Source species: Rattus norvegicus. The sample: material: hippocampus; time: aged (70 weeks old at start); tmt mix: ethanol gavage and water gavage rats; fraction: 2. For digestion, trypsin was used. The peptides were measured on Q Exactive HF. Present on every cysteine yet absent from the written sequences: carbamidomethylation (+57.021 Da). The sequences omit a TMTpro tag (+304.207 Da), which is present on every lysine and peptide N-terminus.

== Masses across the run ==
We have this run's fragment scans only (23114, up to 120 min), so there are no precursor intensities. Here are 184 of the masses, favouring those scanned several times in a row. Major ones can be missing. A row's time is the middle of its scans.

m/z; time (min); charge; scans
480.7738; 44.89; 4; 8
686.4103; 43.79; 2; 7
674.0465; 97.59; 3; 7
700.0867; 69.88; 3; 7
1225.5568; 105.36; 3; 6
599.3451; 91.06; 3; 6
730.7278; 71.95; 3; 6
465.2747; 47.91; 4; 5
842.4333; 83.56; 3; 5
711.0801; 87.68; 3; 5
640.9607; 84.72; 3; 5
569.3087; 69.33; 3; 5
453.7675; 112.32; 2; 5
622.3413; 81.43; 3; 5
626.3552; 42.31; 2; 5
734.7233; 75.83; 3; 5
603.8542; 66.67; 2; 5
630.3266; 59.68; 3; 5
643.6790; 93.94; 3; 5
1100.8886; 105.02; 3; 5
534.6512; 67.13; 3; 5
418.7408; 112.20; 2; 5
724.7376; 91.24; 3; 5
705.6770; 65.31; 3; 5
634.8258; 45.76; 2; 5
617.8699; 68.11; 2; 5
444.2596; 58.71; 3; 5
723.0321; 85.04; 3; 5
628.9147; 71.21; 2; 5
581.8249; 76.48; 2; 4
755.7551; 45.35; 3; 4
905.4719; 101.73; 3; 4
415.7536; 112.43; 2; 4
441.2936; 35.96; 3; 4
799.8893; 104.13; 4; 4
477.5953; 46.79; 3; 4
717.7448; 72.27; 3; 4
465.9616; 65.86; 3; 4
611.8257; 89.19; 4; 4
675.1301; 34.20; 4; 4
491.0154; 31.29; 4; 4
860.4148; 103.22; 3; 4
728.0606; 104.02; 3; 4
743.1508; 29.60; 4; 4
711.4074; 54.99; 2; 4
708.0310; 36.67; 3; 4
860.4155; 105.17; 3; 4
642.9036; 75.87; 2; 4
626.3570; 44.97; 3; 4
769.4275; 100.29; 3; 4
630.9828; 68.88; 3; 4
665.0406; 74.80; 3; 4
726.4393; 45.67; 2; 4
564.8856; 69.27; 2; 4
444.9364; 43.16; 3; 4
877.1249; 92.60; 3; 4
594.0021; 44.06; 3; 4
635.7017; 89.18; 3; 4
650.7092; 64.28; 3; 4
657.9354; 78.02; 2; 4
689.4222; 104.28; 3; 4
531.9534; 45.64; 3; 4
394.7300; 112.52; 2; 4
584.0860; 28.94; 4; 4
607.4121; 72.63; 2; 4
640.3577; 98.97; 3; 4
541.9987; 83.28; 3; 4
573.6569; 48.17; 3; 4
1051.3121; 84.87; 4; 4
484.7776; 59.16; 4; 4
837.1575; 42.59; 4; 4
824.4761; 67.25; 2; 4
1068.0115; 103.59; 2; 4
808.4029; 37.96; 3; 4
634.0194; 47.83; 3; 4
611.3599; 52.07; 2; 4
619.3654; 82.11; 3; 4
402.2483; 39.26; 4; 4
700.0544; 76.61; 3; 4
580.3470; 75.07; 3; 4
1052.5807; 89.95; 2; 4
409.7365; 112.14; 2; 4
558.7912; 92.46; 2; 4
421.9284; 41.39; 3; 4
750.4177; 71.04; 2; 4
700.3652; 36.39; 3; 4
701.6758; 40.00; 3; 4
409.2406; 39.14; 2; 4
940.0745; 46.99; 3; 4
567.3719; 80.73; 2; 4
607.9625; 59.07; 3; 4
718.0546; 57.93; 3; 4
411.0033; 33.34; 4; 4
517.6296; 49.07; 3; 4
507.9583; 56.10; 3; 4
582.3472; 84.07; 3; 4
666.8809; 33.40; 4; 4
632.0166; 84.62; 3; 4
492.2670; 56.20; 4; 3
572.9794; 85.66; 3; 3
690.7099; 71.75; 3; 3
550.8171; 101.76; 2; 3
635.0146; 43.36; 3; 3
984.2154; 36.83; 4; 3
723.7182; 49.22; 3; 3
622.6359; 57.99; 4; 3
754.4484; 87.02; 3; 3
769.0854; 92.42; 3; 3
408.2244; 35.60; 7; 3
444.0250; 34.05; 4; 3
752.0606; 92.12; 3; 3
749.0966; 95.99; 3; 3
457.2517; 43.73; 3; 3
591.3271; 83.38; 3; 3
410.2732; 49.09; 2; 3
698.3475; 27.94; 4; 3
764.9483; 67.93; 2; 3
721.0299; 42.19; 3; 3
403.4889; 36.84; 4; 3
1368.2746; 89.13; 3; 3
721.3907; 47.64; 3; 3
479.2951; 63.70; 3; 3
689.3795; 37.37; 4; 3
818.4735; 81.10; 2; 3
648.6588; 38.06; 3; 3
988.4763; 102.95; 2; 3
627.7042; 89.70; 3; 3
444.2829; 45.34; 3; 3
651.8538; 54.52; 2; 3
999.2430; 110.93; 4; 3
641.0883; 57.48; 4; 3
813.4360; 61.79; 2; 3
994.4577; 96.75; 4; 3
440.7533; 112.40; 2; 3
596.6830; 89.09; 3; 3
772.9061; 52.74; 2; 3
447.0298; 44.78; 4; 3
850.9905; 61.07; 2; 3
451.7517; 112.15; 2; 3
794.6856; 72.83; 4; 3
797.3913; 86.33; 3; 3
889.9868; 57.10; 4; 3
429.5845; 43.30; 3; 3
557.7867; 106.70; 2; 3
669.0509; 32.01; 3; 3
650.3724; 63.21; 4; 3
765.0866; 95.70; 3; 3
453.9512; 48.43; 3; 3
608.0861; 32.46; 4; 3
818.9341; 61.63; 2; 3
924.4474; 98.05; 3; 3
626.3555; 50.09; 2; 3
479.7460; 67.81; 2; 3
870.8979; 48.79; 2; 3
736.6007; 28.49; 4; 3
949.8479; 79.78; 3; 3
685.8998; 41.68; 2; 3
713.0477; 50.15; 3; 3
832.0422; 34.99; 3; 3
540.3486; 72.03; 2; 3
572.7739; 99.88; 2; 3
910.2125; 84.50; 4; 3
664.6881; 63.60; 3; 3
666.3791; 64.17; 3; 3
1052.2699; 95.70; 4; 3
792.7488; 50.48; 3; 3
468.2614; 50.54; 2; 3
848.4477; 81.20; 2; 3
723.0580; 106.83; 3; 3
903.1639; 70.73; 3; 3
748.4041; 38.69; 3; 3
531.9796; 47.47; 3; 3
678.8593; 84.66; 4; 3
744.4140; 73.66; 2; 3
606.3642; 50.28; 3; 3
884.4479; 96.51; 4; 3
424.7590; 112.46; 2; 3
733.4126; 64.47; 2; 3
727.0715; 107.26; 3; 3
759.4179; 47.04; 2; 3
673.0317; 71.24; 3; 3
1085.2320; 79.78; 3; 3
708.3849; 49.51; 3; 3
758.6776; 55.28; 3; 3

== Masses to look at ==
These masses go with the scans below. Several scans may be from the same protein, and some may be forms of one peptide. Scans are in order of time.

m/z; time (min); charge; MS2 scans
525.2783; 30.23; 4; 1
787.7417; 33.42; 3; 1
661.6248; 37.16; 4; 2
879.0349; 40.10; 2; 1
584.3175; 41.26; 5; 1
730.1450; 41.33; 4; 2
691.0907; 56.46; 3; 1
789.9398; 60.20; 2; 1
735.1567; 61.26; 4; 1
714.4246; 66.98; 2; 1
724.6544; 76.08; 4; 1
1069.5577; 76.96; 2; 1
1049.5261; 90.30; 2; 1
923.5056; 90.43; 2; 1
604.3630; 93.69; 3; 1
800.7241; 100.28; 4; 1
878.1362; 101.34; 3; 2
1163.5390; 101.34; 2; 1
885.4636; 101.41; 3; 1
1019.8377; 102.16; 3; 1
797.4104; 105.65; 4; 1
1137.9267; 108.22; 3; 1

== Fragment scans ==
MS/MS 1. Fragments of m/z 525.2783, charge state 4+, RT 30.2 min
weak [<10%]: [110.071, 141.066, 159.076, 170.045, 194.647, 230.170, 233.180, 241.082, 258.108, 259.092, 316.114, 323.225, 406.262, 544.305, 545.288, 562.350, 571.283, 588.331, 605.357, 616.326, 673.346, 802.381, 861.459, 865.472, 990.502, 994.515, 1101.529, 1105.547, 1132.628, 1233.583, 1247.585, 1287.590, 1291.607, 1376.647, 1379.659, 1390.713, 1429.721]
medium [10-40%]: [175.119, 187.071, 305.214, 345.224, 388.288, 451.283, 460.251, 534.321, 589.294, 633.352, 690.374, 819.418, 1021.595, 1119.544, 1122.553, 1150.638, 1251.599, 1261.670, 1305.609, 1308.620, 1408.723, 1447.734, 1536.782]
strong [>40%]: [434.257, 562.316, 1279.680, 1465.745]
Possible identities:
  EQAGEEEKEDAVR | almost certain
Labelled peaks: 175.119 (y1+) | 345.224 (y3+) | 460.251 (y4+) | 589.294 (y5+) | 1021.595 (y6+) | 1150.638 (y7+) | 1279.680 (y8+) | 1408.723 (y9+) | 1465.745 (y10+) | 1536.782 (y11+) | 434.257 (b1+) | 562.316 (b2+) | 633.352 (b3+) | 690.374 (b4+) | 819.418 (b5+) | 571.283 (y5-H2O+) | 1132.628 (y7-H2O+) | 1261.670 (y8-H2O+) | 1390.713 (y9-H2O+) | 1447.734 (y10-H2O+) | 544.305 (b2-H2O+) | 545.288 (b2-NH3+) | 616.326 (b3-NH3+) | 673.346 (b4-NH3+) | 406.262 (a1+) | 534.321 (a2+) | 605.357 (a3+) | 159.076 (int(GE-CO)) | 187.071 (int(GE)) | 241.082 (int(EE-H2O)) | 258.108 (int(AGE)) | 259.092 (int(EE)) | 316.114 (int(GEE)) | 562.350 (int(EK)) | 305.214 (intact tag)

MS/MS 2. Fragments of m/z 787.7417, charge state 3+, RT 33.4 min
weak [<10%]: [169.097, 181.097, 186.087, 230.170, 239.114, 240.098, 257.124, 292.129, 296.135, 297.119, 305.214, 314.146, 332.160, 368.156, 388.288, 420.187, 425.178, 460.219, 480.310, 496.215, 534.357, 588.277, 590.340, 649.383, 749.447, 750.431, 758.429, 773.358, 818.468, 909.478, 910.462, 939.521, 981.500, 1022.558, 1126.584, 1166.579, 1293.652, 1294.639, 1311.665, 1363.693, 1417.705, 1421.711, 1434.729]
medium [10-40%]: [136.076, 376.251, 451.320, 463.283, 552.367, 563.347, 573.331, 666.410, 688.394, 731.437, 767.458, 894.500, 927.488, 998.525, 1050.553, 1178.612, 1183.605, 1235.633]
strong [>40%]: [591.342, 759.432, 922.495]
Possible identities:
  ASQPAYQQGQACTNTK | almost certain
Labelled peaks: 451.320 (y1+) | 552.367 (y2+) | 666.410 (y3+) | 767.458 (y4+) | 927.488 (y5+) | 998.525 (y6+) | 1126.584 (y7+) | 1183.605 (y8+) | 1311.665 (y9+) | 376.251 (b1+) | 463.283 (b2+) | 591.342 (b3+) | 688.394 (b4+) | 759.432 (b5+) | 922.495 (b6+) | 1050.553 (b7+) | 1178.612 (b8+) | 1235.633 (b9+) | 1363.693 (b10+) | 1434.729 (b11+) | 534.357 (y2-H2O+) | 649.383 (y3-NH3+) | 749.447 (y4-H2O+) | 750.431 (y4-NH3+) | 909.478 (y5-H2O+) | 910.462 (y5-NH3+) | 981.500 (y6-NH3+) | 1166.579 (y8-NH3+) | 1293.652 (y9-H2O+) | 1294.639 (y9-NH3+) | 1421.711 (y10-H2O+) | 573.331 (b3-H2O+) | 1417.705 (b11-NH3+) | 563.347 (a3+) | 731.437 (a5+) | 894.500 (a6+) | 1022.558 (a7+) | 169.097 (int(PA)) | 186.087 (int(QG)) | 257.124 (int(QQ)) | 292.129 (int(YQ)) | 314.146 (int(QQG)) | 332.160 (int(PAY)) | 420.187 (int(YQQ)) | 460.219 (int(QPAY)) | 588.277 (int(PAYQQ)) | 136.076 (imm Y) | 305.214 (intact tag)

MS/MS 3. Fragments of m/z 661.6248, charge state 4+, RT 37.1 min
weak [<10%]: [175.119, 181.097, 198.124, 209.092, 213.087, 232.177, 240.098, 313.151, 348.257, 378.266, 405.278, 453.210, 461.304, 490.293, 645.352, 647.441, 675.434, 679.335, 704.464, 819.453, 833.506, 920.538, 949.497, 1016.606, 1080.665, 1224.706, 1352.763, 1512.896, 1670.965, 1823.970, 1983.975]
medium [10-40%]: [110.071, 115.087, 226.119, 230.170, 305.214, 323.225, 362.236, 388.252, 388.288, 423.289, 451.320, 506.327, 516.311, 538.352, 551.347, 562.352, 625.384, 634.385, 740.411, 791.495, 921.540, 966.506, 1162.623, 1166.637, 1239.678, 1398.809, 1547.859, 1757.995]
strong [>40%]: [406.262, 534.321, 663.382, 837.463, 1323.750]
Possible identities:
  TQQPQSGTLKEPDSSK | almost certain
Labelled peaks: 451.320 (y1+) | 538.352 (y2+) | 625.384 (y3+) | 740.411 (y4+) | 837.463 (y5+) | 966.506 (y6+) | 1398.809 (y7+) | 406.262 (b1+) | 534.321 (b2+) | 819.453 (y5-H2O+) | 516.311 (b2-H2O+) | 645.352 (b3-NH3+) | 378.266 (a1+) | 506.327 (a2+) | 634.385 (a3+) | 313.151 (int(PQS)) | 647.441 (int(TLK)) | 675.434 (int(LKE)) | 704.464 (int(GTLK)) | 305.214 (intact tag)

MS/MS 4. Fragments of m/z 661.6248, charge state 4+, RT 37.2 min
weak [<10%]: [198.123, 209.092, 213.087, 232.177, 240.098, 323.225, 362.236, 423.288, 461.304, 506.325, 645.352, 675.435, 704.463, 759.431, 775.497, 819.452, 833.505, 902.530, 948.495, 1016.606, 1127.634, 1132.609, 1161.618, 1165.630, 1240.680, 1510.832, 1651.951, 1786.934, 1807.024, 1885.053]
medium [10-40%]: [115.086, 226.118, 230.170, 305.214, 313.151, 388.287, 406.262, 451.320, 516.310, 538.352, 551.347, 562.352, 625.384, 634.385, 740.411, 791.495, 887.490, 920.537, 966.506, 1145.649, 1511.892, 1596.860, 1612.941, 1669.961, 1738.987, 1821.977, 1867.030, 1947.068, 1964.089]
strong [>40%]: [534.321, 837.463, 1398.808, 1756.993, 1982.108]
Same precursor as scan 3 and at about the same time. The peaks in common include that scan's b2+, y1+, y2+, y3+, y4+, y5+, y6+ and y7+.
Possible identities:
  TQQPQSGTLKEPDSSK | almost certain
Labelled peaks: 451.320 (y1+) | 538.352 (y2+) | 625.384 (y3+) | 740.411 (y4+) | 837.463 (y5+) | 966.506 (y6+) | 1398.808 (y7+) | 1511.892 (y8+) | 1612.941 (y9+) | 1669.961 (y10+) | 1756.993 (y11+) | 1885.053 (y12+) | 1982.108 (y13+) | 406.262 (b1+) | 534.321 (b2+) | 759.431 (b4+) | 887.490 (b5+) | 1807.024 (b11+) | 819.452 (y5-H2O+) | 948.495 (y6-H2O+) | 1651.951 (y10-H2O+) | 1738.987 (y11-H2O+) | 1867.030 (y12-H2O+) | 1964.089 (y13-H2O+) | 516.310 (b2-H2O+) | 645.352 (b3-NH3+) | 506.325 (a2+) | 634.385 (a3+) | 198.123 (int(QP-CO)) | 213.087 (int(PD)) | 226.118 (int(QP)) | 313.151 (int(PQS)) | 562.352 (int(KE)) | 675.435 (int(LKE)) | 704.463 (int(GTLK)) | 305.214 (intact tag)

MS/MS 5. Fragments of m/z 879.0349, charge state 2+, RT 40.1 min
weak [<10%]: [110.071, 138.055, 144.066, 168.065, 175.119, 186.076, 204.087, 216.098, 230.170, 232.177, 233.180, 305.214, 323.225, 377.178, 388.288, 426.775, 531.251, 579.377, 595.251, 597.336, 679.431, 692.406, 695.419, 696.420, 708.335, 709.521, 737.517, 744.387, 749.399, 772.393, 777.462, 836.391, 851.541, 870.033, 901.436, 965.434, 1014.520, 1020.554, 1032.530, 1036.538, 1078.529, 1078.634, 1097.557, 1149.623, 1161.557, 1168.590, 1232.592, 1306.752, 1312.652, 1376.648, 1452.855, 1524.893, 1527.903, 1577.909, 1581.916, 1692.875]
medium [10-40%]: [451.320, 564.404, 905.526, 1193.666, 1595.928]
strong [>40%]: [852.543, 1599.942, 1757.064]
Possible identities:
  KDPEDIK | highly likely
Labelled peaks: 451.320 (y1+) | 564.404 (y2+) | 679.431 (y3+) | 905.526 (y5+) | 1020.554 (y6+) | 737.517 (b1+) | 852.543 (b2+) | 1078.634 (b4+) | 1193.666 (b5+) | 597.336 (b5++) | 1306.752 (b6+) | 709.521 (a1+) | 870.033 (p-H2O++) | 1757.064 (p+) | 305.214 (intact tag)

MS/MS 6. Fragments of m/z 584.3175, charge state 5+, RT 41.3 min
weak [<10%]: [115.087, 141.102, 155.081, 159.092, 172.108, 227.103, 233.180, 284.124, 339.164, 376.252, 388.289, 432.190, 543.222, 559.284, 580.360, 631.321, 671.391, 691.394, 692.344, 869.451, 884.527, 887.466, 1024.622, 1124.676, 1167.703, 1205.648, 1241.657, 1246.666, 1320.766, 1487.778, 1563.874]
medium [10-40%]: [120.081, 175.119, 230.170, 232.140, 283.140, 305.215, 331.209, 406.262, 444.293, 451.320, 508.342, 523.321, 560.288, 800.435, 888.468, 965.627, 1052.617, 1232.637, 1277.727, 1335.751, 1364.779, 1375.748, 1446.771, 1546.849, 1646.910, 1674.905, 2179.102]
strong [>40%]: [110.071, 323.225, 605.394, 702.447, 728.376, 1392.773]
Possible identities:
  TPPQRPAPQ(deam)GGPGQPQGMQPPGK | about even
  TPPQRPAPQGGPGQ(deam)PQGMQPPGK | less likely
  TPPQRPAPQGGPGQPQ(deam)GMQPPGK | less likely
The fragments leave the site open.
Labelled peaks (best match): 451.320 (y1+) | 508.342 (y2+) | 605.394 (y3+) | 702.447 (y4+) | 406.262 (b1+) | 884.527 (b5+) | 1052.617 (b7+) | 1024.622 (a7+) | 283.140 (int(PGQ)) | 284.124 (int(PQ(deam)G)) | 305.215 (intact tag)

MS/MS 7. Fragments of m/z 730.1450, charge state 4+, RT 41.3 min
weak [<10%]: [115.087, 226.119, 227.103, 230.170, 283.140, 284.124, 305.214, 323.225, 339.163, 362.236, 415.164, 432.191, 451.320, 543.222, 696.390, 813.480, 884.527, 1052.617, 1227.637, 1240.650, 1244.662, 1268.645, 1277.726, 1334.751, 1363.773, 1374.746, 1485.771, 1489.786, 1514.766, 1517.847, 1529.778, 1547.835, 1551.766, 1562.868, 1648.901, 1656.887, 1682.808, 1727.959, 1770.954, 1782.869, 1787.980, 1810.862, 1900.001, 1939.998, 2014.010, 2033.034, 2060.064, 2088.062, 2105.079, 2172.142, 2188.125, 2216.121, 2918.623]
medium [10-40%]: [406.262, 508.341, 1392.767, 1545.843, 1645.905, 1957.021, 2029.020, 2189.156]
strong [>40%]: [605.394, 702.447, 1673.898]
Possible identities:
  TPPQRPAPQGGPGQPQ(deam)GMQPPGK | highly likely
Labelled peaks: 451.320 (y1+) | 508.341 (y2+) | 605.394 (y3+) | 702.447 (y4+) | 1244.662 (y9+) | 406.262 (b1+) | 884.527 (b5+) | 1052.617 (b7+) | 1277.726 (b9+) | 1334.751 (b10+) | 696.390 (b11++) | 1545.843 (b13+) | 1673.898 (b14+) | 1770.954 (b15+) | 1900.001 (b16+) | 1957.021 (b17+) | 2088.062 (b18+) | 2216.121 (b19+) | 813.480 (y5-NH3+) | 1227.637 (y9-NH3+) | 1374.746 (b11-NH3+) | 1656.887 (b14-NH3+) | 1939.998 (b17-NH3+) | 1517.847 (a13+) | 1645.905 (a14+) | 2060.064 (a18+) | 2188.125 (a19+) | 226.119 (int(PQ)) | 227.103 (int(PQ(deam))) | 283.140 (int(PQG)) | 284.124 (int(PQ(deam)G)) | 415.164 (int(PQ(deam)GM)) | 543.222 (int(PQ(deam)GMQ)) | 305.214 (intact tag)

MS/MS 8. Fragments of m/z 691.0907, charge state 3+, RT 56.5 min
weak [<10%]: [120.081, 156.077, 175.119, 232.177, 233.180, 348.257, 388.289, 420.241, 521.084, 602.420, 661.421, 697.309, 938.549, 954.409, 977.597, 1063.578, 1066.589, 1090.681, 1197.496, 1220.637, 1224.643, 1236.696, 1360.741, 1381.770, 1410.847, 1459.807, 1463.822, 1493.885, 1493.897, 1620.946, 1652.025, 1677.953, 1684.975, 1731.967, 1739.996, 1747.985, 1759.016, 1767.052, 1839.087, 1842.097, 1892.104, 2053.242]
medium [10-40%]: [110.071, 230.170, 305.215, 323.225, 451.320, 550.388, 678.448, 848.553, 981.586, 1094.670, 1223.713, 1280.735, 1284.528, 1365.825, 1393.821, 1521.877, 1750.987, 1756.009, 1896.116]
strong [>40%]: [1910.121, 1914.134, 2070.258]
Possible identities:
  DKELEGLQVK | almost certain
Labelled peaks: 451.320 (y1+) | 550.388 (y2+) | 678.448 (y3+) | 848.553 (y5+) | 977.597 (y6+) | 1090.681 (y7+) | 1652.025 (y9+) | 420.241 (b1+) | 981.586 (b3+) | 1094.670 (b4+) | 1223.713 (b5+) | 1280.735 (b6+) | 1393.821 (b7+) | 1521.877 (b8+) | 1620.946 (b9+) | 661.421 (y3-NH3+) | 1365.825 (a7+) | 1493.885 (a8+) | 305.215 (intact tag)

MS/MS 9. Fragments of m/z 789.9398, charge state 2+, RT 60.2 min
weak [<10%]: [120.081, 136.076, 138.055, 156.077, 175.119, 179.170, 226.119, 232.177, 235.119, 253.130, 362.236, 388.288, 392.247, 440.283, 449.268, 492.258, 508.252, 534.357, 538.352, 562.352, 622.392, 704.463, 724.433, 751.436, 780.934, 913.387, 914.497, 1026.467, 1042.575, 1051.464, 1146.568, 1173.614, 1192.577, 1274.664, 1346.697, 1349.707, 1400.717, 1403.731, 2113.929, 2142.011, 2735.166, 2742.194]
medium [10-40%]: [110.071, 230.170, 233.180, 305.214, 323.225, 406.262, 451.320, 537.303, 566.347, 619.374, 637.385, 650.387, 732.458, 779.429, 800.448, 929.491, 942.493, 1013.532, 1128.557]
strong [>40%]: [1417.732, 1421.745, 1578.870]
Possible identities:
  TMLEYADK | almost certain
Labelled peaks: 451.320 (y1+) | 566.347 (y2+) | 637.385 (y3+) | 800.448 (y4+) | 929.491 (y5+) | 1042.575 (y6+) | 1173.614 (y7+) | 406.262 (b1+) | 537.303 (b2+) | 650.387 (b3+) | 779.429 (b4+) | 942.493 (b5+) | 1013.532 (b6+) | 1128.557 (b7+) | 619.374 (y3-H2O+) | 622.392 (a3+) | 751.436 (a4+) | 914.497 (a5+) | 780.934 (p-H2O++) | 1578.870 (p+) | 136.076 (imm Y) | 305.214 (intact tag)

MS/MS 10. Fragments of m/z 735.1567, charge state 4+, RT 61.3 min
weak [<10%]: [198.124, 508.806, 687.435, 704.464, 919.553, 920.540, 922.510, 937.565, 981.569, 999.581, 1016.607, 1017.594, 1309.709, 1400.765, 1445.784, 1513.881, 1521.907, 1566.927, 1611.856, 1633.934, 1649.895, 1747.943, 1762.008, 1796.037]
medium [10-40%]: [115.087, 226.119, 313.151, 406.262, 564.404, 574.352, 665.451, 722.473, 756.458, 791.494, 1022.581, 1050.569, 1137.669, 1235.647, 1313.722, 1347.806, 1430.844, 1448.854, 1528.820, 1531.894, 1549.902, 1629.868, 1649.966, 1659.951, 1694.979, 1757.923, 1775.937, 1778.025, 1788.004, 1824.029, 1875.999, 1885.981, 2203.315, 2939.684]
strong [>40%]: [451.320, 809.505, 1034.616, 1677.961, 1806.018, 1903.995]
Possible identities:
  TPALS(ph)PQRPLTTQQPQSGTLK | almost certain
Labelled peaks: 451.320 (y1+) | 564.404 (y2+) | 665.451 (y3+) | 722.473 (y4+) | 809.505 (y5+) | 937.565 (y6+) | 1034.616 (y7+) | 406.262 (b1+) | 574.352 (b3+) | 687.435 (b4+) | 1235.647 (b8+) | 1445.784 (b10+) | 1775.937 (b13+) | 1903.995 (b14+) | 704.464 (y4-H2O+) | 791.494 (y5-H2O+) | 919.553 (y6-H2O+) | 920.540 (y6-NH3+) | 1016.607 (y7-H2O+) | 1017.594 (y7-NH3+) | 508.806 (y7-H2O++) | 756.458 (b5-H3PO4+) | 981.569 (b7-H3PO4+) | 1137.669 (b8-H3PO4+) | 1347.806 (b10-H3PO4+) | 1448.854 (b11-H3PO4+) | 1528.820 (b11-H2O+) | 1549.902 (b12-H3PO4+) | 1629.868 (b12-H2O+) | 1677.961 (b13-H3PO4+) | 1757.923 (b13-H2O+) | 1806.018 (b14-H3PO4+) | 1885.981 (b14-H2O+) | 1747.943 (a13+) | 1875.999 (a14+) | 198.124 (int(PQ-CO)) | 226.119 (int(PQ)) | 313.151 (int(PQS))

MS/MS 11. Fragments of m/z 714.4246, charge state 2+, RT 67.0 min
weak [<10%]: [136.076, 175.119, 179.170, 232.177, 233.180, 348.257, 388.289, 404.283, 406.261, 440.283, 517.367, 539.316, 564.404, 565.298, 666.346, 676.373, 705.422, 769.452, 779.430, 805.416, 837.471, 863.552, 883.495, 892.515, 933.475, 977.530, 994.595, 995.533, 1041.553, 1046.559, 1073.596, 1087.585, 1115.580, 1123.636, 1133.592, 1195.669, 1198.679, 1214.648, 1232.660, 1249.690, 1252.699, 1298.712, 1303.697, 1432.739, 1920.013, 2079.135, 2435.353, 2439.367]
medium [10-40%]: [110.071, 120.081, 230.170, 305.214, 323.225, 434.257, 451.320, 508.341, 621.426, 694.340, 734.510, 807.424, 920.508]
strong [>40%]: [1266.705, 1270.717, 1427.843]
Possible identities:
  EMELLGK | almost certain
Labelled peaks: 451.320 (y1+) | 508.341 (y2+) | 621.426 (y3+) | 734.510 (y4+) | 863.552 (y5+) | 994.595 (y6+) | 434.257 (b1+) | 565.298 (b2+) | 694.340 (b3+) | 807.424 (b4+) | 920.508 (b5+) | 977.530 (b6+) | 406.261 (a1+) | 666.346 (a3+) | 779.430 (a4+) | 892.515 (a5+) | 705.422 (p-H2O++) | 1427.843 (p+) | 305.214 (intact tag)

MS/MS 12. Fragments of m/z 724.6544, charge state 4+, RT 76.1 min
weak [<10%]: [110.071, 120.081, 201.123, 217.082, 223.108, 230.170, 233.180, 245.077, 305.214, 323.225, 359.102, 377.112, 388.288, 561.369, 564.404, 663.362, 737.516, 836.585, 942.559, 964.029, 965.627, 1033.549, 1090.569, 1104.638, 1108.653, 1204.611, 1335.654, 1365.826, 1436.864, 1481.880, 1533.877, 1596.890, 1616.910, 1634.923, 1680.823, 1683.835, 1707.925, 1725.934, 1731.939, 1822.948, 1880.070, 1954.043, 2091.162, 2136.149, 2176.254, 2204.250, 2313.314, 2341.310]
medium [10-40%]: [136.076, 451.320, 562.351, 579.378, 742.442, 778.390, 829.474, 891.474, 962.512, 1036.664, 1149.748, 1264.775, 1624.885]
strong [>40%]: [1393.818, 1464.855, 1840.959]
Possible identities:
  KVEALDEACTDLLSYQK | almost certain
Labelled peaks: 451.320 (y1+) | 579.378 (y2+) | 742.442 (y3+) | 829.474 (y4+) | 942.559 (y5+) | 737.516 (b1+) | 836.585 (b2+) | 965.627 (b3+) | 1036.664 (b4+) | 1149.748 (b5+) | 1264.775 (b6+) | 1393.818 (b7+) | 1464.855 (b8+) | 1624.885 (b9+) | 1725.934 (b10+) | 1840.959 (b11+) | 1954.043 (b12+) | 561.369 (y2-H2O+) | 562.351 (y2-NH3+) | 1707.925 (b10-H2O+) | 1822.948 (b11-H2O+) | 2136.149 (b14-H2O+) | 1365.826 (a7+) | 1436.864 (a8+) | 1596.890 (a9+) | 201.123 (int(LS)) | 217.082 (int(TD)) | 245.077 (int(DE)) | 359.102 (int(CTD-H2O)) | 377.112 (int(CTD)) | 136.076 (imm Y) | 305.214 (intact tag)

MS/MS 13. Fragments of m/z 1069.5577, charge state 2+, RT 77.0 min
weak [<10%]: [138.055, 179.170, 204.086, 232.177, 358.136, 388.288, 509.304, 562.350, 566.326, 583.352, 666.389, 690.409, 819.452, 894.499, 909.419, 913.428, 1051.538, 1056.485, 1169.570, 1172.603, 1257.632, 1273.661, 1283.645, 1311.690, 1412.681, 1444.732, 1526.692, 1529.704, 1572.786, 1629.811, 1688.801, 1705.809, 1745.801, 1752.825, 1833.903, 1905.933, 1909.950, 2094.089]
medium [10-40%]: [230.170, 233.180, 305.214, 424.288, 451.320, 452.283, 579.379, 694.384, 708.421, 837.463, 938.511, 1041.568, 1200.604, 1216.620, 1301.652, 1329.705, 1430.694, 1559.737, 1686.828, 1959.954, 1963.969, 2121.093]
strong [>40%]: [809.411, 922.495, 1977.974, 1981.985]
Possible identities:
  FGGQDIFMTEEQK | almost certain
Labelled peaks: 451.320 (y1+) | 579.379 (y2+) | 708.421 (y3+) | 837.463 (y4+) | 938.511 (y5+) | 1216.620 (y7+) | 1329.705 (y8+) | 1444.732 (y9+) | 1572.786 (y10+) | 1629.811 (y11+) | 1686.828 (y12+) | 452.283 (b1+) | 509.304 (b2+) | 566.326 (b3+) | 694.384 (b4+) | 809.411 (b5+) | 922.495 (b6+) | 1200.604 (b8+) | 1301.652 (b9+) | 1430.694 (b10+) | 1559.737 (b11+) | 562.350 (y2-NH3+) | 690.409 (y3-H2O+) | 819.452 (y4-H2O+) | 1311.690 (y8-H2O+) | 1283.645 (b9-H2O+) | 1412.681 (b10-H2O+) | 424.288 (a1+) | 666.389 (a4+) | 894.499 (a6+) | 1172.603 (a8+) | 1273.661 (a9+) | 358.136 (int(GGQD)) | 305.214 (intact tag)

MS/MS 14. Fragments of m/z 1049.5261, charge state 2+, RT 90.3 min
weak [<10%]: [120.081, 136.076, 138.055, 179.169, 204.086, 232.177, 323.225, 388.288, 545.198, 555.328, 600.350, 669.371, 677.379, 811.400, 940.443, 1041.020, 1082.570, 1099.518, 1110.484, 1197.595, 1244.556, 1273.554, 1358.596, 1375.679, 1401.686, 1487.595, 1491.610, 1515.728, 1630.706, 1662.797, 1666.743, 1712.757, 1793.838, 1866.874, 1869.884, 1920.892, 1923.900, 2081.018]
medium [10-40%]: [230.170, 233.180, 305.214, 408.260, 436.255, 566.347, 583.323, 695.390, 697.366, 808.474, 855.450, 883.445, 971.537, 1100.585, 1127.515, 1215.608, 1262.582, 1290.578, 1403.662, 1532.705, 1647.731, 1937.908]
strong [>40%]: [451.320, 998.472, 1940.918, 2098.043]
Possible identities:
  MFNWDEYIEDK | almost certain
Labelled peaks: 451.320 (y1+) | 566.347 (y2+) | 695.390 (y3+) | 808.474 (y4+) | 971.537 (y5+) | 1100.585 (y6+) | 1215.608 (y7+) | 1401.686 (y8+) | 1515.728 (y9+) | 1662.797 (y10+) | 436.255 (b1+) | 583.323 (b2+) | 697.366 (b3+) | 883.445 (b4+) | 998.472 (b5+) | 1127.515 (b6+) | 1290.578 (b7+) | 1403.662 (b8+) | 1532.705 (b9+) | 1647.731 (b10+) | 677.379 (y3-H2O+) | 1082.570 (y6-H2O+) | 1197.595 (y7-H2O+) | 1110.484 (b6-NH3+) | 1273.554 (b7-NH3+) | 1630.706 (b10-NH3+) | 408.260 (a1+) | 555.328 (a2+) | 669.371 (a3+) | 855.450 (a4+) | 1099.518 (a6+) | 1262.582 (a7+) | 1041.020 (p-NH3++) | 2098.043 (p+) | 545.198 (int(NWDE)) | 120.081 (imm F) | 136.076 (imm Y) | 305.214 (intact tag)

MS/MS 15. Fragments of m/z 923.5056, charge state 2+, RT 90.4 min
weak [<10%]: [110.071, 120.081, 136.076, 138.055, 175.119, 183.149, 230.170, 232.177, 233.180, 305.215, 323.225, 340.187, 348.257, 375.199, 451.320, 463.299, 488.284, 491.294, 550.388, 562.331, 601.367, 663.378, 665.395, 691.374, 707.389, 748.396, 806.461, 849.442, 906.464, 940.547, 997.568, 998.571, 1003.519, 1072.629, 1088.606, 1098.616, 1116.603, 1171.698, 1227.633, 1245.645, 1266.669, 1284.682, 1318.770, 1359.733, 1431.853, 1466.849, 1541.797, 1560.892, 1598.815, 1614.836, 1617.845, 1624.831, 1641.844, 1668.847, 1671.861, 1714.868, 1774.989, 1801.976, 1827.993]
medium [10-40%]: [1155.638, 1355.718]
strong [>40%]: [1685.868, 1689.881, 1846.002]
Possible identities:
  WAEGTGPLELLAER | almost certain
Labelled peaks: 175.119 (y1+) | 375.199 (y3+) | 488.284 (y4+) | 601.367 (y5+) | 940.547 (y8+) | 997.568 (y9+) | 1098.616 (y10+) | 1155.638 (y11+) | 1284.682 (y12+) | 1355.718 (y13+) | 491.294 (b1+) | 562.331 (b2+) | 691.374 (b3+) | 748.396 (b4+) | 849.442 (b5+) | 906.464 (b6+) | 1003.519 (b7+) | 1116.603 (b8+) | 1245.645 (b9+) | 1266.669 (y12-H2O+) | 1227.633 (b9-H2O+) | 463.299 (a1+) | 663.378 (a3+) | 1088.606 (a8+) | 1846.002 (p+) | 340.187 (int(PLE)) | 305.215 (intact tag)

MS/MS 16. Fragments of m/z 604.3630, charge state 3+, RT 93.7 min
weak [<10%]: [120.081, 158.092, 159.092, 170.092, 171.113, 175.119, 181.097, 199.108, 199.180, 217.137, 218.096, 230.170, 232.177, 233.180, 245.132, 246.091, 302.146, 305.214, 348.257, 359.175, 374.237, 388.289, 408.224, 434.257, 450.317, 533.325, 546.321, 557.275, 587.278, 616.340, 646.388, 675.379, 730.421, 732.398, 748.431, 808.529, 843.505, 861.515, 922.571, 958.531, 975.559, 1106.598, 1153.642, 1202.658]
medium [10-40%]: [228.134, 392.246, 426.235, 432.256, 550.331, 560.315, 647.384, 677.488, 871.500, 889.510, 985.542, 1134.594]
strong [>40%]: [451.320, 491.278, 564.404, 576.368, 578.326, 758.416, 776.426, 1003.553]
Possible identities:
  SWPTLNMLIK | almost certain
Labelled peaks: 451.320 (y1+) | 564.404 (y2+) | 677.488 (y3+) | 808.529 (y4+) | 922.571 (y5+) | 392.246 (b1+) | 578.326 (b2+) | 675.379 (b3+) | 776.426 (b4+) | 889.510 (b5+) | 1003.553 (b6+) | 1134.594 (b7+) | 560.315 (b2-H2O+) | 758.416 (b4-H2O+) | 871.500 (b5-H2O+) | 985.542 (b6-H2O+) | 550.331 (a2+) | 647.384 (a3+) | 748.431 (a4+) | 861.515 (a5+) | 975.559 (a6+) | 1106.598 (a7+) | 171.113 (int(PT-CO)) | 181.097 (int(PT-H2O)) | 199.108 (int(PT)) | 217.137 (int(ML-CO)) | 218.096 (int(NM-CO)) | 228.134 (int(LN)) | 245.132 (int(ML)) | 246.091 (int(NM)) | 359.175 (int(LNM)) | 426.235 (int(PTLN)) | 557.275 (int(PTLNM)) | 159.092 (imm W) | 305.214 (intact tag)

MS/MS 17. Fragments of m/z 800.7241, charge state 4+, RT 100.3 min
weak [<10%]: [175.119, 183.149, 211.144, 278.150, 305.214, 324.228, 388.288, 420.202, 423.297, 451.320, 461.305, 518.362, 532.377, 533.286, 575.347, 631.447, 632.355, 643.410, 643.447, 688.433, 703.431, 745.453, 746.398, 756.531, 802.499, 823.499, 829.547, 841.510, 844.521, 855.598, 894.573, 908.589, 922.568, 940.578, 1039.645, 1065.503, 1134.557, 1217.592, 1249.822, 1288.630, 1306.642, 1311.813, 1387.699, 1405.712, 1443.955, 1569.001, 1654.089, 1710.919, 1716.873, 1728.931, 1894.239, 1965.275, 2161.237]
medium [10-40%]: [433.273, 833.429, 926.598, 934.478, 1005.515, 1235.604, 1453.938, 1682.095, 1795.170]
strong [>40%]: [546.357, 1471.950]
Possible identities:
  QLPPTVVKPIIVATEATSNVLGGMR | almost certain
Labelled peaks: 175.119 (y1+) | 420.202 (y4+) | 533.286 (y5+) | 632.355 (y6+) | 746.398 (y7+) | 833.429 (y8+) | 934.478 (y9+) | 1005.515 (y10+) | 1134.557 (y11+) | 1235.604 (y12+) | 1306.642 (y13+) | 1405.712 (y14+) | 1728.931 (y17+) | 2161.237 (y18+) | 433.273 (b1+) | 546.357 (b2+) | 643.410 (b3+) | 841.510 (b5+) | 940.578 (b6+) | 1039.645 (b7+) | 1471.950 (b8+) | 1569.001 (b9+) | 1682.095 (b10+) | 1795.170 (b11+) | 1894.239 (b12+) | 1965.275 (b13+) | 1217.592 (y12-H2O+) | 1288.630 (y13-H2O+) | 1387.699 (y14-H2O+) | 1710.919 (y17-H2O+) | 823.499 (b5-H2O+) | 922.568 (b6-H2O+) | 1453.938 (b8-H2O+) | 518.362 (a2+) | 1443.955 (a8+) | 1654.089 (a10+) | 183.149 (int(LP-CO)) | 211.144 (int(LP)) | 324.228 (int(PII)) | 423.297 (int(PIIV)) | 532.377 (int(VK)) | 631.447 (int(VVK)) | 643.447 (int(KPI)) | 756.531 (int(KPII)) | 829.547 (int(PTVVK)) | 926.598 (int(PPTVVK)) | 305.214 (intact tag)

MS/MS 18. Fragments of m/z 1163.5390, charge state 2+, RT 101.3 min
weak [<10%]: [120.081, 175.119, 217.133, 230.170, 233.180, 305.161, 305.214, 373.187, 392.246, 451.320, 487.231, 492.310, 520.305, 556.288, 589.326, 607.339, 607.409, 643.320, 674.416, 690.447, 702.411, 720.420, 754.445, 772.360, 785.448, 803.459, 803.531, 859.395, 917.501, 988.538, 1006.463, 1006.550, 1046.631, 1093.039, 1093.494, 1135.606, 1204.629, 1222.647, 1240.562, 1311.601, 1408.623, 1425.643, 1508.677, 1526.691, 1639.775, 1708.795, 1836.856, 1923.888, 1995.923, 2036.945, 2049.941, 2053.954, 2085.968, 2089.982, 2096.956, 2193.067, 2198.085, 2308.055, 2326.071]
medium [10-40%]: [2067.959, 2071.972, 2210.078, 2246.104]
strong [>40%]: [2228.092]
Possible identities:
  SQS(ph)LTNAFSFSESSFFR | more likely than not
  SQSLT(ph)NAFSFSESSFFR | less likely
The fragments leave the site open.
Labelled peaks (best match): 175.119 (y1+) | 556.288 (y4+) | 643.320 (y5+) | 772.360 (y6+) | 859.395 (y7+) | 1006.463 (y8+) | 1093.494 (y9+) | 1240.562 (y10+) | 1311.601 (y11+) | 1425.643 (y12+) | 1526.691 (y13+) | 1639.775 (y14+) | 392.246 (b1+) | 520.305 (b2+) | 305.161 (y2-NH3+) | 1408.623 (y12-NH3+) | 1508.677 (y13-H2O+) | 1708.795 (y15-H3PO4+) | 1836.856 (y16-H3PO4+) | 589.326 (b3-H3PO4+) | 702.411 (b4-H3PO4+) | 803.459 (b5-H3PO4+) | 917.501 (b6-H3PO4+) | 988.538 (b7-H3PO4+) | 1135.606 (b8-H3PO4+) | 1222.647 (b9-H3PO4+) | 492.310 (a2+) | 2326.071 (p+) | 120.081 (imm F) | 305.214 (intact tag)

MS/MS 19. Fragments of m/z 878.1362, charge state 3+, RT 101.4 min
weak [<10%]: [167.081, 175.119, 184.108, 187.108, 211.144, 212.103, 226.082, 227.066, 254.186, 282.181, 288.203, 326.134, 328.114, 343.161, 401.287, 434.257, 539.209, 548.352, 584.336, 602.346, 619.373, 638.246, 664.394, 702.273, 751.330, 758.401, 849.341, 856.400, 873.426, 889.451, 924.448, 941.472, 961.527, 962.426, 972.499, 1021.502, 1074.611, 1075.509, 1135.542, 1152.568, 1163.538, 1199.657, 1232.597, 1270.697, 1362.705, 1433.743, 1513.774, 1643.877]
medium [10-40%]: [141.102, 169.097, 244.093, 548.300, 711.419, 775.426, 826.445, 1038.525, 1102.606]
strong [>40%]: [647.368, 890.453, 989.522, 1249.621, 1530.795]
Possible identities:
  ENVQDVLPALPNPDDYFLLR | almost certain
Labelled peaks: 175.119 (y1+) | 288.203 (y2+) | 401.287 (y3+) | 548.352 (y4+) | 711.419 (y5+) | 826.445 (y6+) | 941.472 (y7+) | 1038.525 (y8+) | 1152.568 (y9+) | 1249.621 (y10+) | 1362.705 (y11+) | 1433.743 (y12+) | 1530.795 (y13+) | 1643.877 (y14+) | 434.257 (b1+) | 548.300 (b2+) | 647.368 (b3+) | 775.426 (b4+) | 890.453 (b5+) | 989.522 (b6+) | 1102.606 (b7+) | 1199.657 (b8+) | 1270.697 (b9+) | 924.448 (y7-NH3+) | 1021.502 (y8-NH3+) | 1135.542 (y9-NH3+) | 1232.597 (y10-NH3+) | 1513.774 (y13-NH3+) | 758.401 (b4-NH3+) | 873.426 (b5-NH3+) | 972.499 (b6-NH3+) | 619.373 (a3+) | 961.527 (a6+) | 1074.611 (a7+) | 141.102 (int(PA-CO)) | 169.097 (int(PA)) | 184.108 (int(PN-CO)) | 211.144 (int(LP)) | 212.103 (int(PN)) | 244.093 (int(QD)) | 282.181 (int(LPA)) | 328.114 (int(PDD)) | 343.161 (int(VQD)) | 539.209 (int(PNPDD)) | 638.246 (int(PDDYF)) | 702.273 (int(PNPDDY)) | 751.330 (int(PDDYFL))

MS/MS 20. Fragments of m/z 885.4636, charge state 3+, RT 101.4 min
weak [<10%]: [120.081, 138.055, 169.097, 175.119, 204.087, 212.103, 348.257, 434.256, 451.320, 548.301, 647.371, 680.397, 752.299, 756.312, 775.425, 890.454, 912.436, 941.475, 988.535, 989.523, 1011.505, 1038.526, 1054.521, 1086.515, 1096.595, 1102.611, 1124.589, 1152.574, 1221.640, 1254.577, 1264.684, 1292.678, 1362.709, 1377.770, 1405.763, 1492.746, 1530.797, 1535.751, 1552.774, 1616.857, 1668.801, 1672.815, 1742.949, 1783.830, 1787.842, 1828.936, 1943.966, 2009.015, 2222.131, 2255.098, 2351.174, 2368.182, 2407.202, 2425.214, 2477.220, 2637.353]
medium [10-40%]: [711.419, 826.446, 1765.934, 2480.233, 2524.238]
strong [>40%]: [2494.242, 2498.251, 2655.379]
Relative to scan 19, the neutral mass is about 21.98 Da heavier. Shared peaks include that scan's y1+, y5+, y6+, y7+, y8+, y9+, y11+ and y13+. Shifted by that mass: that scan's b5+ to 912.436, b6+ to 1011.505, b7+ to 1124.589, b8+ to 1221.640, b9+ to 1292.678.
Possible identities:
  ENVQDVLPALPNPDDYFLLR + a sodium ion in place of a proton (+21.982 Da) (site open) | highly likely
Labelled peaks: 175.119 (y1+) | 711.419 (y5+) | 826.446 (y6+) | 941.475 (y7+) | 1038.526 (y8+) | 1152.574 (y9+) | 1362.709 (y11+) | 1530.797 (y13+) | 1742.949 (y15+) | 434.256 (b1+) | 548.301 (b2+) | 647.371 (b3+) | 775.425 (b4+) | 912.436 (b5+) | 1011.505 (b6+) | 1124.589 (b7+) | 1221.640 (b8+) | 1292.678 (b9+) | 1405.763 (b10+) | 1616.857 (b12+) | 1828.936 (b14+) | 1943.966 (b15+) | 1096.595 (a7+) | 1264.684 (a9+) | 1377.770 (a10+) | 120.081 (imm F)

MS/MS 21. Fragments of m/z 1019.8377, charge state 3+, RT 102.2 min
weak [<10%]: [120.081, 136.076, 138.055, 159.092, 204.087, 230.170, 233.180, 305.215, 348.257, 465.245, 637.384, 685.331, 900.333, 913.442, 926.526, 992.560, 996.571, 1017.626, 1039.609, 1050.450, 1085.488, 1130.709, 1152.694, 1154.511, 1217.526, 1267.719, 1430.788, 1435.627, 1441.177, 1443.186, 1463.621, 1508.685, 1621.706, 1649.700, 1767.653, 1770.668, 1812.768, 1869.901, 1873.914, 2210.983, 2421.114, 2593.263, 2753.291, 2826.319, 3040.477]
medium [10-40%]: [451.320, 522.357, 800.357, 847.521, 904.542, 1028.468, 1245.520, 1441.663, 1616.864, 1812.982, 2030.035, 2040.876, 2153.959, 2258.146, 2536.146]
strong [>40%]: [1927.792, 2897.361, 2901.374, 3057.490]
Possible identities:
  CGYDLDGCPVWYDIIGPLDAK + a sodium ion in place of a proton (+21.982 Da) (site open) | highly likely
Labelled peaks: 451.320 (y1+) | 522.357 (y2+) | 637.384 (y3+) | 847.521 (y5+) | 904.542 (y6+) | 1017.626 (y7+) | 1130.709 (y8+) | 1267.719 (y9+) | 1430.788 (y10+) | 1616.864 (y11+) | 1812.982 (y13+) | 2030.035 (y15+) | 2258.146 (y17+) | 2593.263 (y20+) | 465.245 (b1+) | 685.331 (b3+) | 800.357 (b4+) | 913.442 (b5+) | 1028.468 (b6+) | 1085.488 (b7+) | 1245.520 (b8+) | 1927.792 (b13+) | 2040.876 (b14+) | 2153.959 (b15+) | 2210.983 (b16+) | 2421.114 (b18+) | 2536.146 (b19+) | 1217.526 (a8+) | 3057.490 (p+) | 136.076 (imm Y) | 159.092 (imm W) | 305.215 (intact tag)

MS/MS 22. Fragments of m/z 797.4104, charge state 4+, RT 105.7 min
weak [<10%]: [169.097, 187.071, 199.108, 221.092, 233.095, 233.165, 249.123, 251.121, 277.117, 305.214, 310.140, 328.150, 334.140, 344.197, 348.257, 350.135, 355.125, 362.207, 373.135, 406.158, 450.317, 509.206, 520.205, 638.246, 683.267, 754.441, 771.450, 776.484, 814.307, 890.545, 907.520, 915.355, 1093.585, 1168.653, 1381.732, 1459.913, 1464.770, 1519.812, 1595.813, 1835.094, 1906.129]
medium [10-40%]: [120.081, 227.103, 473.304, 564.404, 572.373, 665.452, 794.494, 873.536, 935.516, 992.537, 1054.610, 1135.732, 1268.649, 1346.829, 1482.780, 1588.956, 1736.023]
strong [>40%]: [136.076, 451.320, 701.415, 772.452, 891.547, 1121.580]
Possible identities:
  PAVEAYGEFLTMFEENYPETLK | almost certain
Labelled peaks: 451.320 (y1+) | 564.404 (y2+) | 665.452 (y3+) | 794.494 (y4+) | 891.547 (y5+) | 1054.610 (y6+) | 1168.653 (y7+) | 473.304 (b2+) | 572.373 (b3+) | 701.415 (b4+) | 772.452 (b5+) | 935.516 (b6+) | 992.537 (b7+) | 1121.580 (b8+) | 1268.649 (b9+) | 1381.732 (b10+) | 1482.780 (b11+) | 776.484 (y4-H2O+) | 873.536 (y5-H2O+) | 754.441 (b5-H2O+) | 1464.770 (b11-H2O+) | 1595.813 (b12-H2O+) | 907.520 (a6+) | 1093.585 (a8+) | 187.071 (int(GE)) | 199.108 (int(PE-CO)) | 221.092 (int(YG)) | 227.103 (int(PE)) | 233.095 (int(TM)) | 249.123 (int(EF-CO)) | 277.117 (int(EF)) | 310.140 (int(PET-H2O)) | 328.150 (int(PET)) | 334.140 (int(GEF)) | 344.197 (int(FLT-H2O)) | 350.135 (int(YGE)) | 355.125 (int(EEN-H2O)) | 362.207 (int(FLT)) | 373.135 (int(EEN)) | 406.158 (int(FEE)) | 509.206 (int(TMFE)) | 520.205 (int(FEEN)) | 120.081 (imm F) | 136.076 (imm Y) | 305.214 (intact tag)

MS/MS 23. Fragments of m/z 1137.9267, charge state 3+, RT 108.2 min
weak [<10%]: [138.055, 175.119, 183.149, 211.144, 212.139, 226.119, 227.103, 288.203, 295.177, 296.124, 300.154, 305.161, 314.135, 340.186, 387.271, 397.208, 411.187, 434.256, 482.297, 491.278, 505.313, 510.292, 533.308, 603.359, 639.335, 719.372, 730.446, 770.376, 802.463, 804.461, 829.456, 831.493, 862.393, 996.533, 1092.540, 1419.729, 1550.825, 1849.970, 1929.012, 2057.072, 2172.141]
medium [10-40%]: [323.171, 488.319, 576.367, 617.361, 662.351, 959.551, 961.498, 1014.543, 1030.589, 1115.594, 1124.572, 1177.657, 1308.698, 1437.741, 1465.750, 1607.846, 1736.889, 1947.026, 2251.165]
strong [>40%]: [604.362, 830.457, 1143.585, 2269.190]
Possible identities:
  EGLPEPSEPPQPLEGLEMFAQTIETVLR | almost certain
Labelled peaks: 175.119 (y1+) | 288.203 (y2+) | 387.271 (y3+) | 488.319 (y4+) | 617.361 (y5+) | 730.446 (y6+) | 831.493 (y7+) | 959.551 (y8+) | 1030.589 (y9+) | 1177.657 (y10+) | 1308.698 (y11+) | 1437.741 (y12+) | 719.372 (y12++) | 1550.825 (y13+) | 1607.846 (y14+) | 1736.889 (y15+) | 1849.970 (y16+) | 1947.026 (y17+) | 2172.141 (y19+) | 2269.190 (y20+) | 434.256 (b1+) | 491.278 (b2+) | 604.362 (b3+) | 830.457 (b5+) | 1014.543 (b7+) | 1143.585 (b8+) | 1465.750 (b11+) | 1419.729 (y12-H2O+) | 1929.012 (y17-H2O+) | 2057.072 (y18-H2O+) | 2251.165 (y20-H2O+) | 996.533 (b7-H2O+) | 576.367 (a3+) | 802.463 (a5+) | 1115.594 (a8+) | 183.149 (int(LP-CO)) | 211.144 (int(LP)) | 226.119 (int(PQ)) | 227.103 (int(PE)) | 296.124 (int(EPS-H2O)) | 300.154 (int(LEG)) | 314.135 (int(EPS)) | 323.171 (int(PPQ)) | 340.186 (int(LPE)) | 397.208 (int(GLPE)) | 411.187 (int(PEPS)) | 510.292 (int(PLEGL)) | 533.308 (int(PPQPL)) | 639.335 (int(PLEGLE)) | 662.351 (int(PPQPLE))

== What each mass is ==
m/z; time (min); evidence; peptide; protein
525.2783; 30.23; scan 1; EQAGEEEKEDAVR; Scn2a
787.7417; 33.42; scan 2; ASQPAYQQGQACTNTK; Mical1
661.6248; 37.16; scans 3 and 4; TQQPQSGTLKEPDSSK; Syn2
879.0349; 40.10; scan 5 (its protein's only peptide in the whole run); KDPEDIK; Snx15 (rests on one peptide)
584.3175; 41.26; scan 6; TPPQRPAPQ(deam)GGPGQPQGMQPPGK (uncertain); Syn2, if the peptide is right
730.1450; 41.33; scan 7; TPPQRPAPQGGPGQPQ(deam)GMQPPGK; Syn2
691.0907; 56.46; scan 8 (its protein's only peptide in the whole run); DKELEGLQVK; Txlna (rests on one peptide)
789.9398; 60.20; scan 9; TMLEYADK; Scn2a (or a close relative)
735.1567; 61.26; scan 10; TPALS(ph)PQRPLTTQQPQSGTLK; Syn2
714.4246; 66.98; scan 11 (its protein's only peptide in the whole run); EMELLGK; Atg16l1 (rests on one peptide)
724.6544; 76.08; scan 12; KVEALDEACTDLLSYQK; Phka1
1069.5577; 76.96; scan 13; FGGQDIFMTEEQK; Scn2a (or a close relative)
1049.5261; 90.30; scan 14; MFNWDEYIEDK; Scn2a
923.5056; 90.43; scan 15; WAEGTGPLELLAER; Mical1
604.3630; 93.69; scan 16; SWPTLNMLIK; Scn2a (or a close relative)
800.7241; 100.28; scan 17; QLPPTVVKPIIVATEATSNVLGGMR; Atg2a
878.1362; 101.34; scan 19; ENVQDVLPALPNPDDYFLLR; Sec14l2 (or a close relative)
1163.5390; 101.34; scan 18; SQS(ph)LTNAFSFSESSFFR (site uncertain); Syn2
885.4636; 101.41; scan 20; ENVQDVLPALPNPDDYFLLR with a sodium ion in place of a proton (+21.982 Da); the site is not settled; Sec14l2 (or a close relative)
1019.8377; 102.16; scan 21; CGYDLDGCPVWYDIIGPLDAK plus a sodium ion in place of a proton (+21.982 Da), site not determined; Sec14l2
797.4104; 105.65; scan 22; PAVEAYGEFLTMFEENYPETLK; Sec14l2
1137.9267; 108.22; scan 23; EGLPEPSEPPQPLEGLEMFAQTIETVLR; Atg2a

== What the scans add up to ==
- Scans 1, 9, 13, 14 and 16: 5 peptides of Sodium channel protein type 2 subunit alpha (Scn2a, P04775). These scans cover residues 313-323, 512-524, 863-872, 1240-1247 and 1483-1495 of its 2005 residues. 3 of the peptides could also come from a close relative.
- Scans 2 and 15: 2 peptides of [F-actin]-monooxygenase MICAL1 (Mical1, D3ZBP4). These scans cover residues 71-86 and 423-436 of its 1047 residues.
- Scans 3, 4, 7, 10 and 18: 4 peptides of Synapsin-2 (Syn2, Q63537). These scans cover residues 422-471 and 544-560 of its 586 residues. Scan 6 may belong here too.
- Scans 17 and 23: 2 peptides of Autophagy related 2A (Atg2a, A0A8I6A310). These scans cover residues 138-165 and 1898-1922 of its 1944 residues.
- Scans 19, 20, 21 and 22: 3 peptides of SEC14-like protein 2 (Sec14l2, Q99MS0). These scans cover residues 21-40, 89-109 and 166-187 of its 403 residues. 1 of the peptides could also come from a close relative.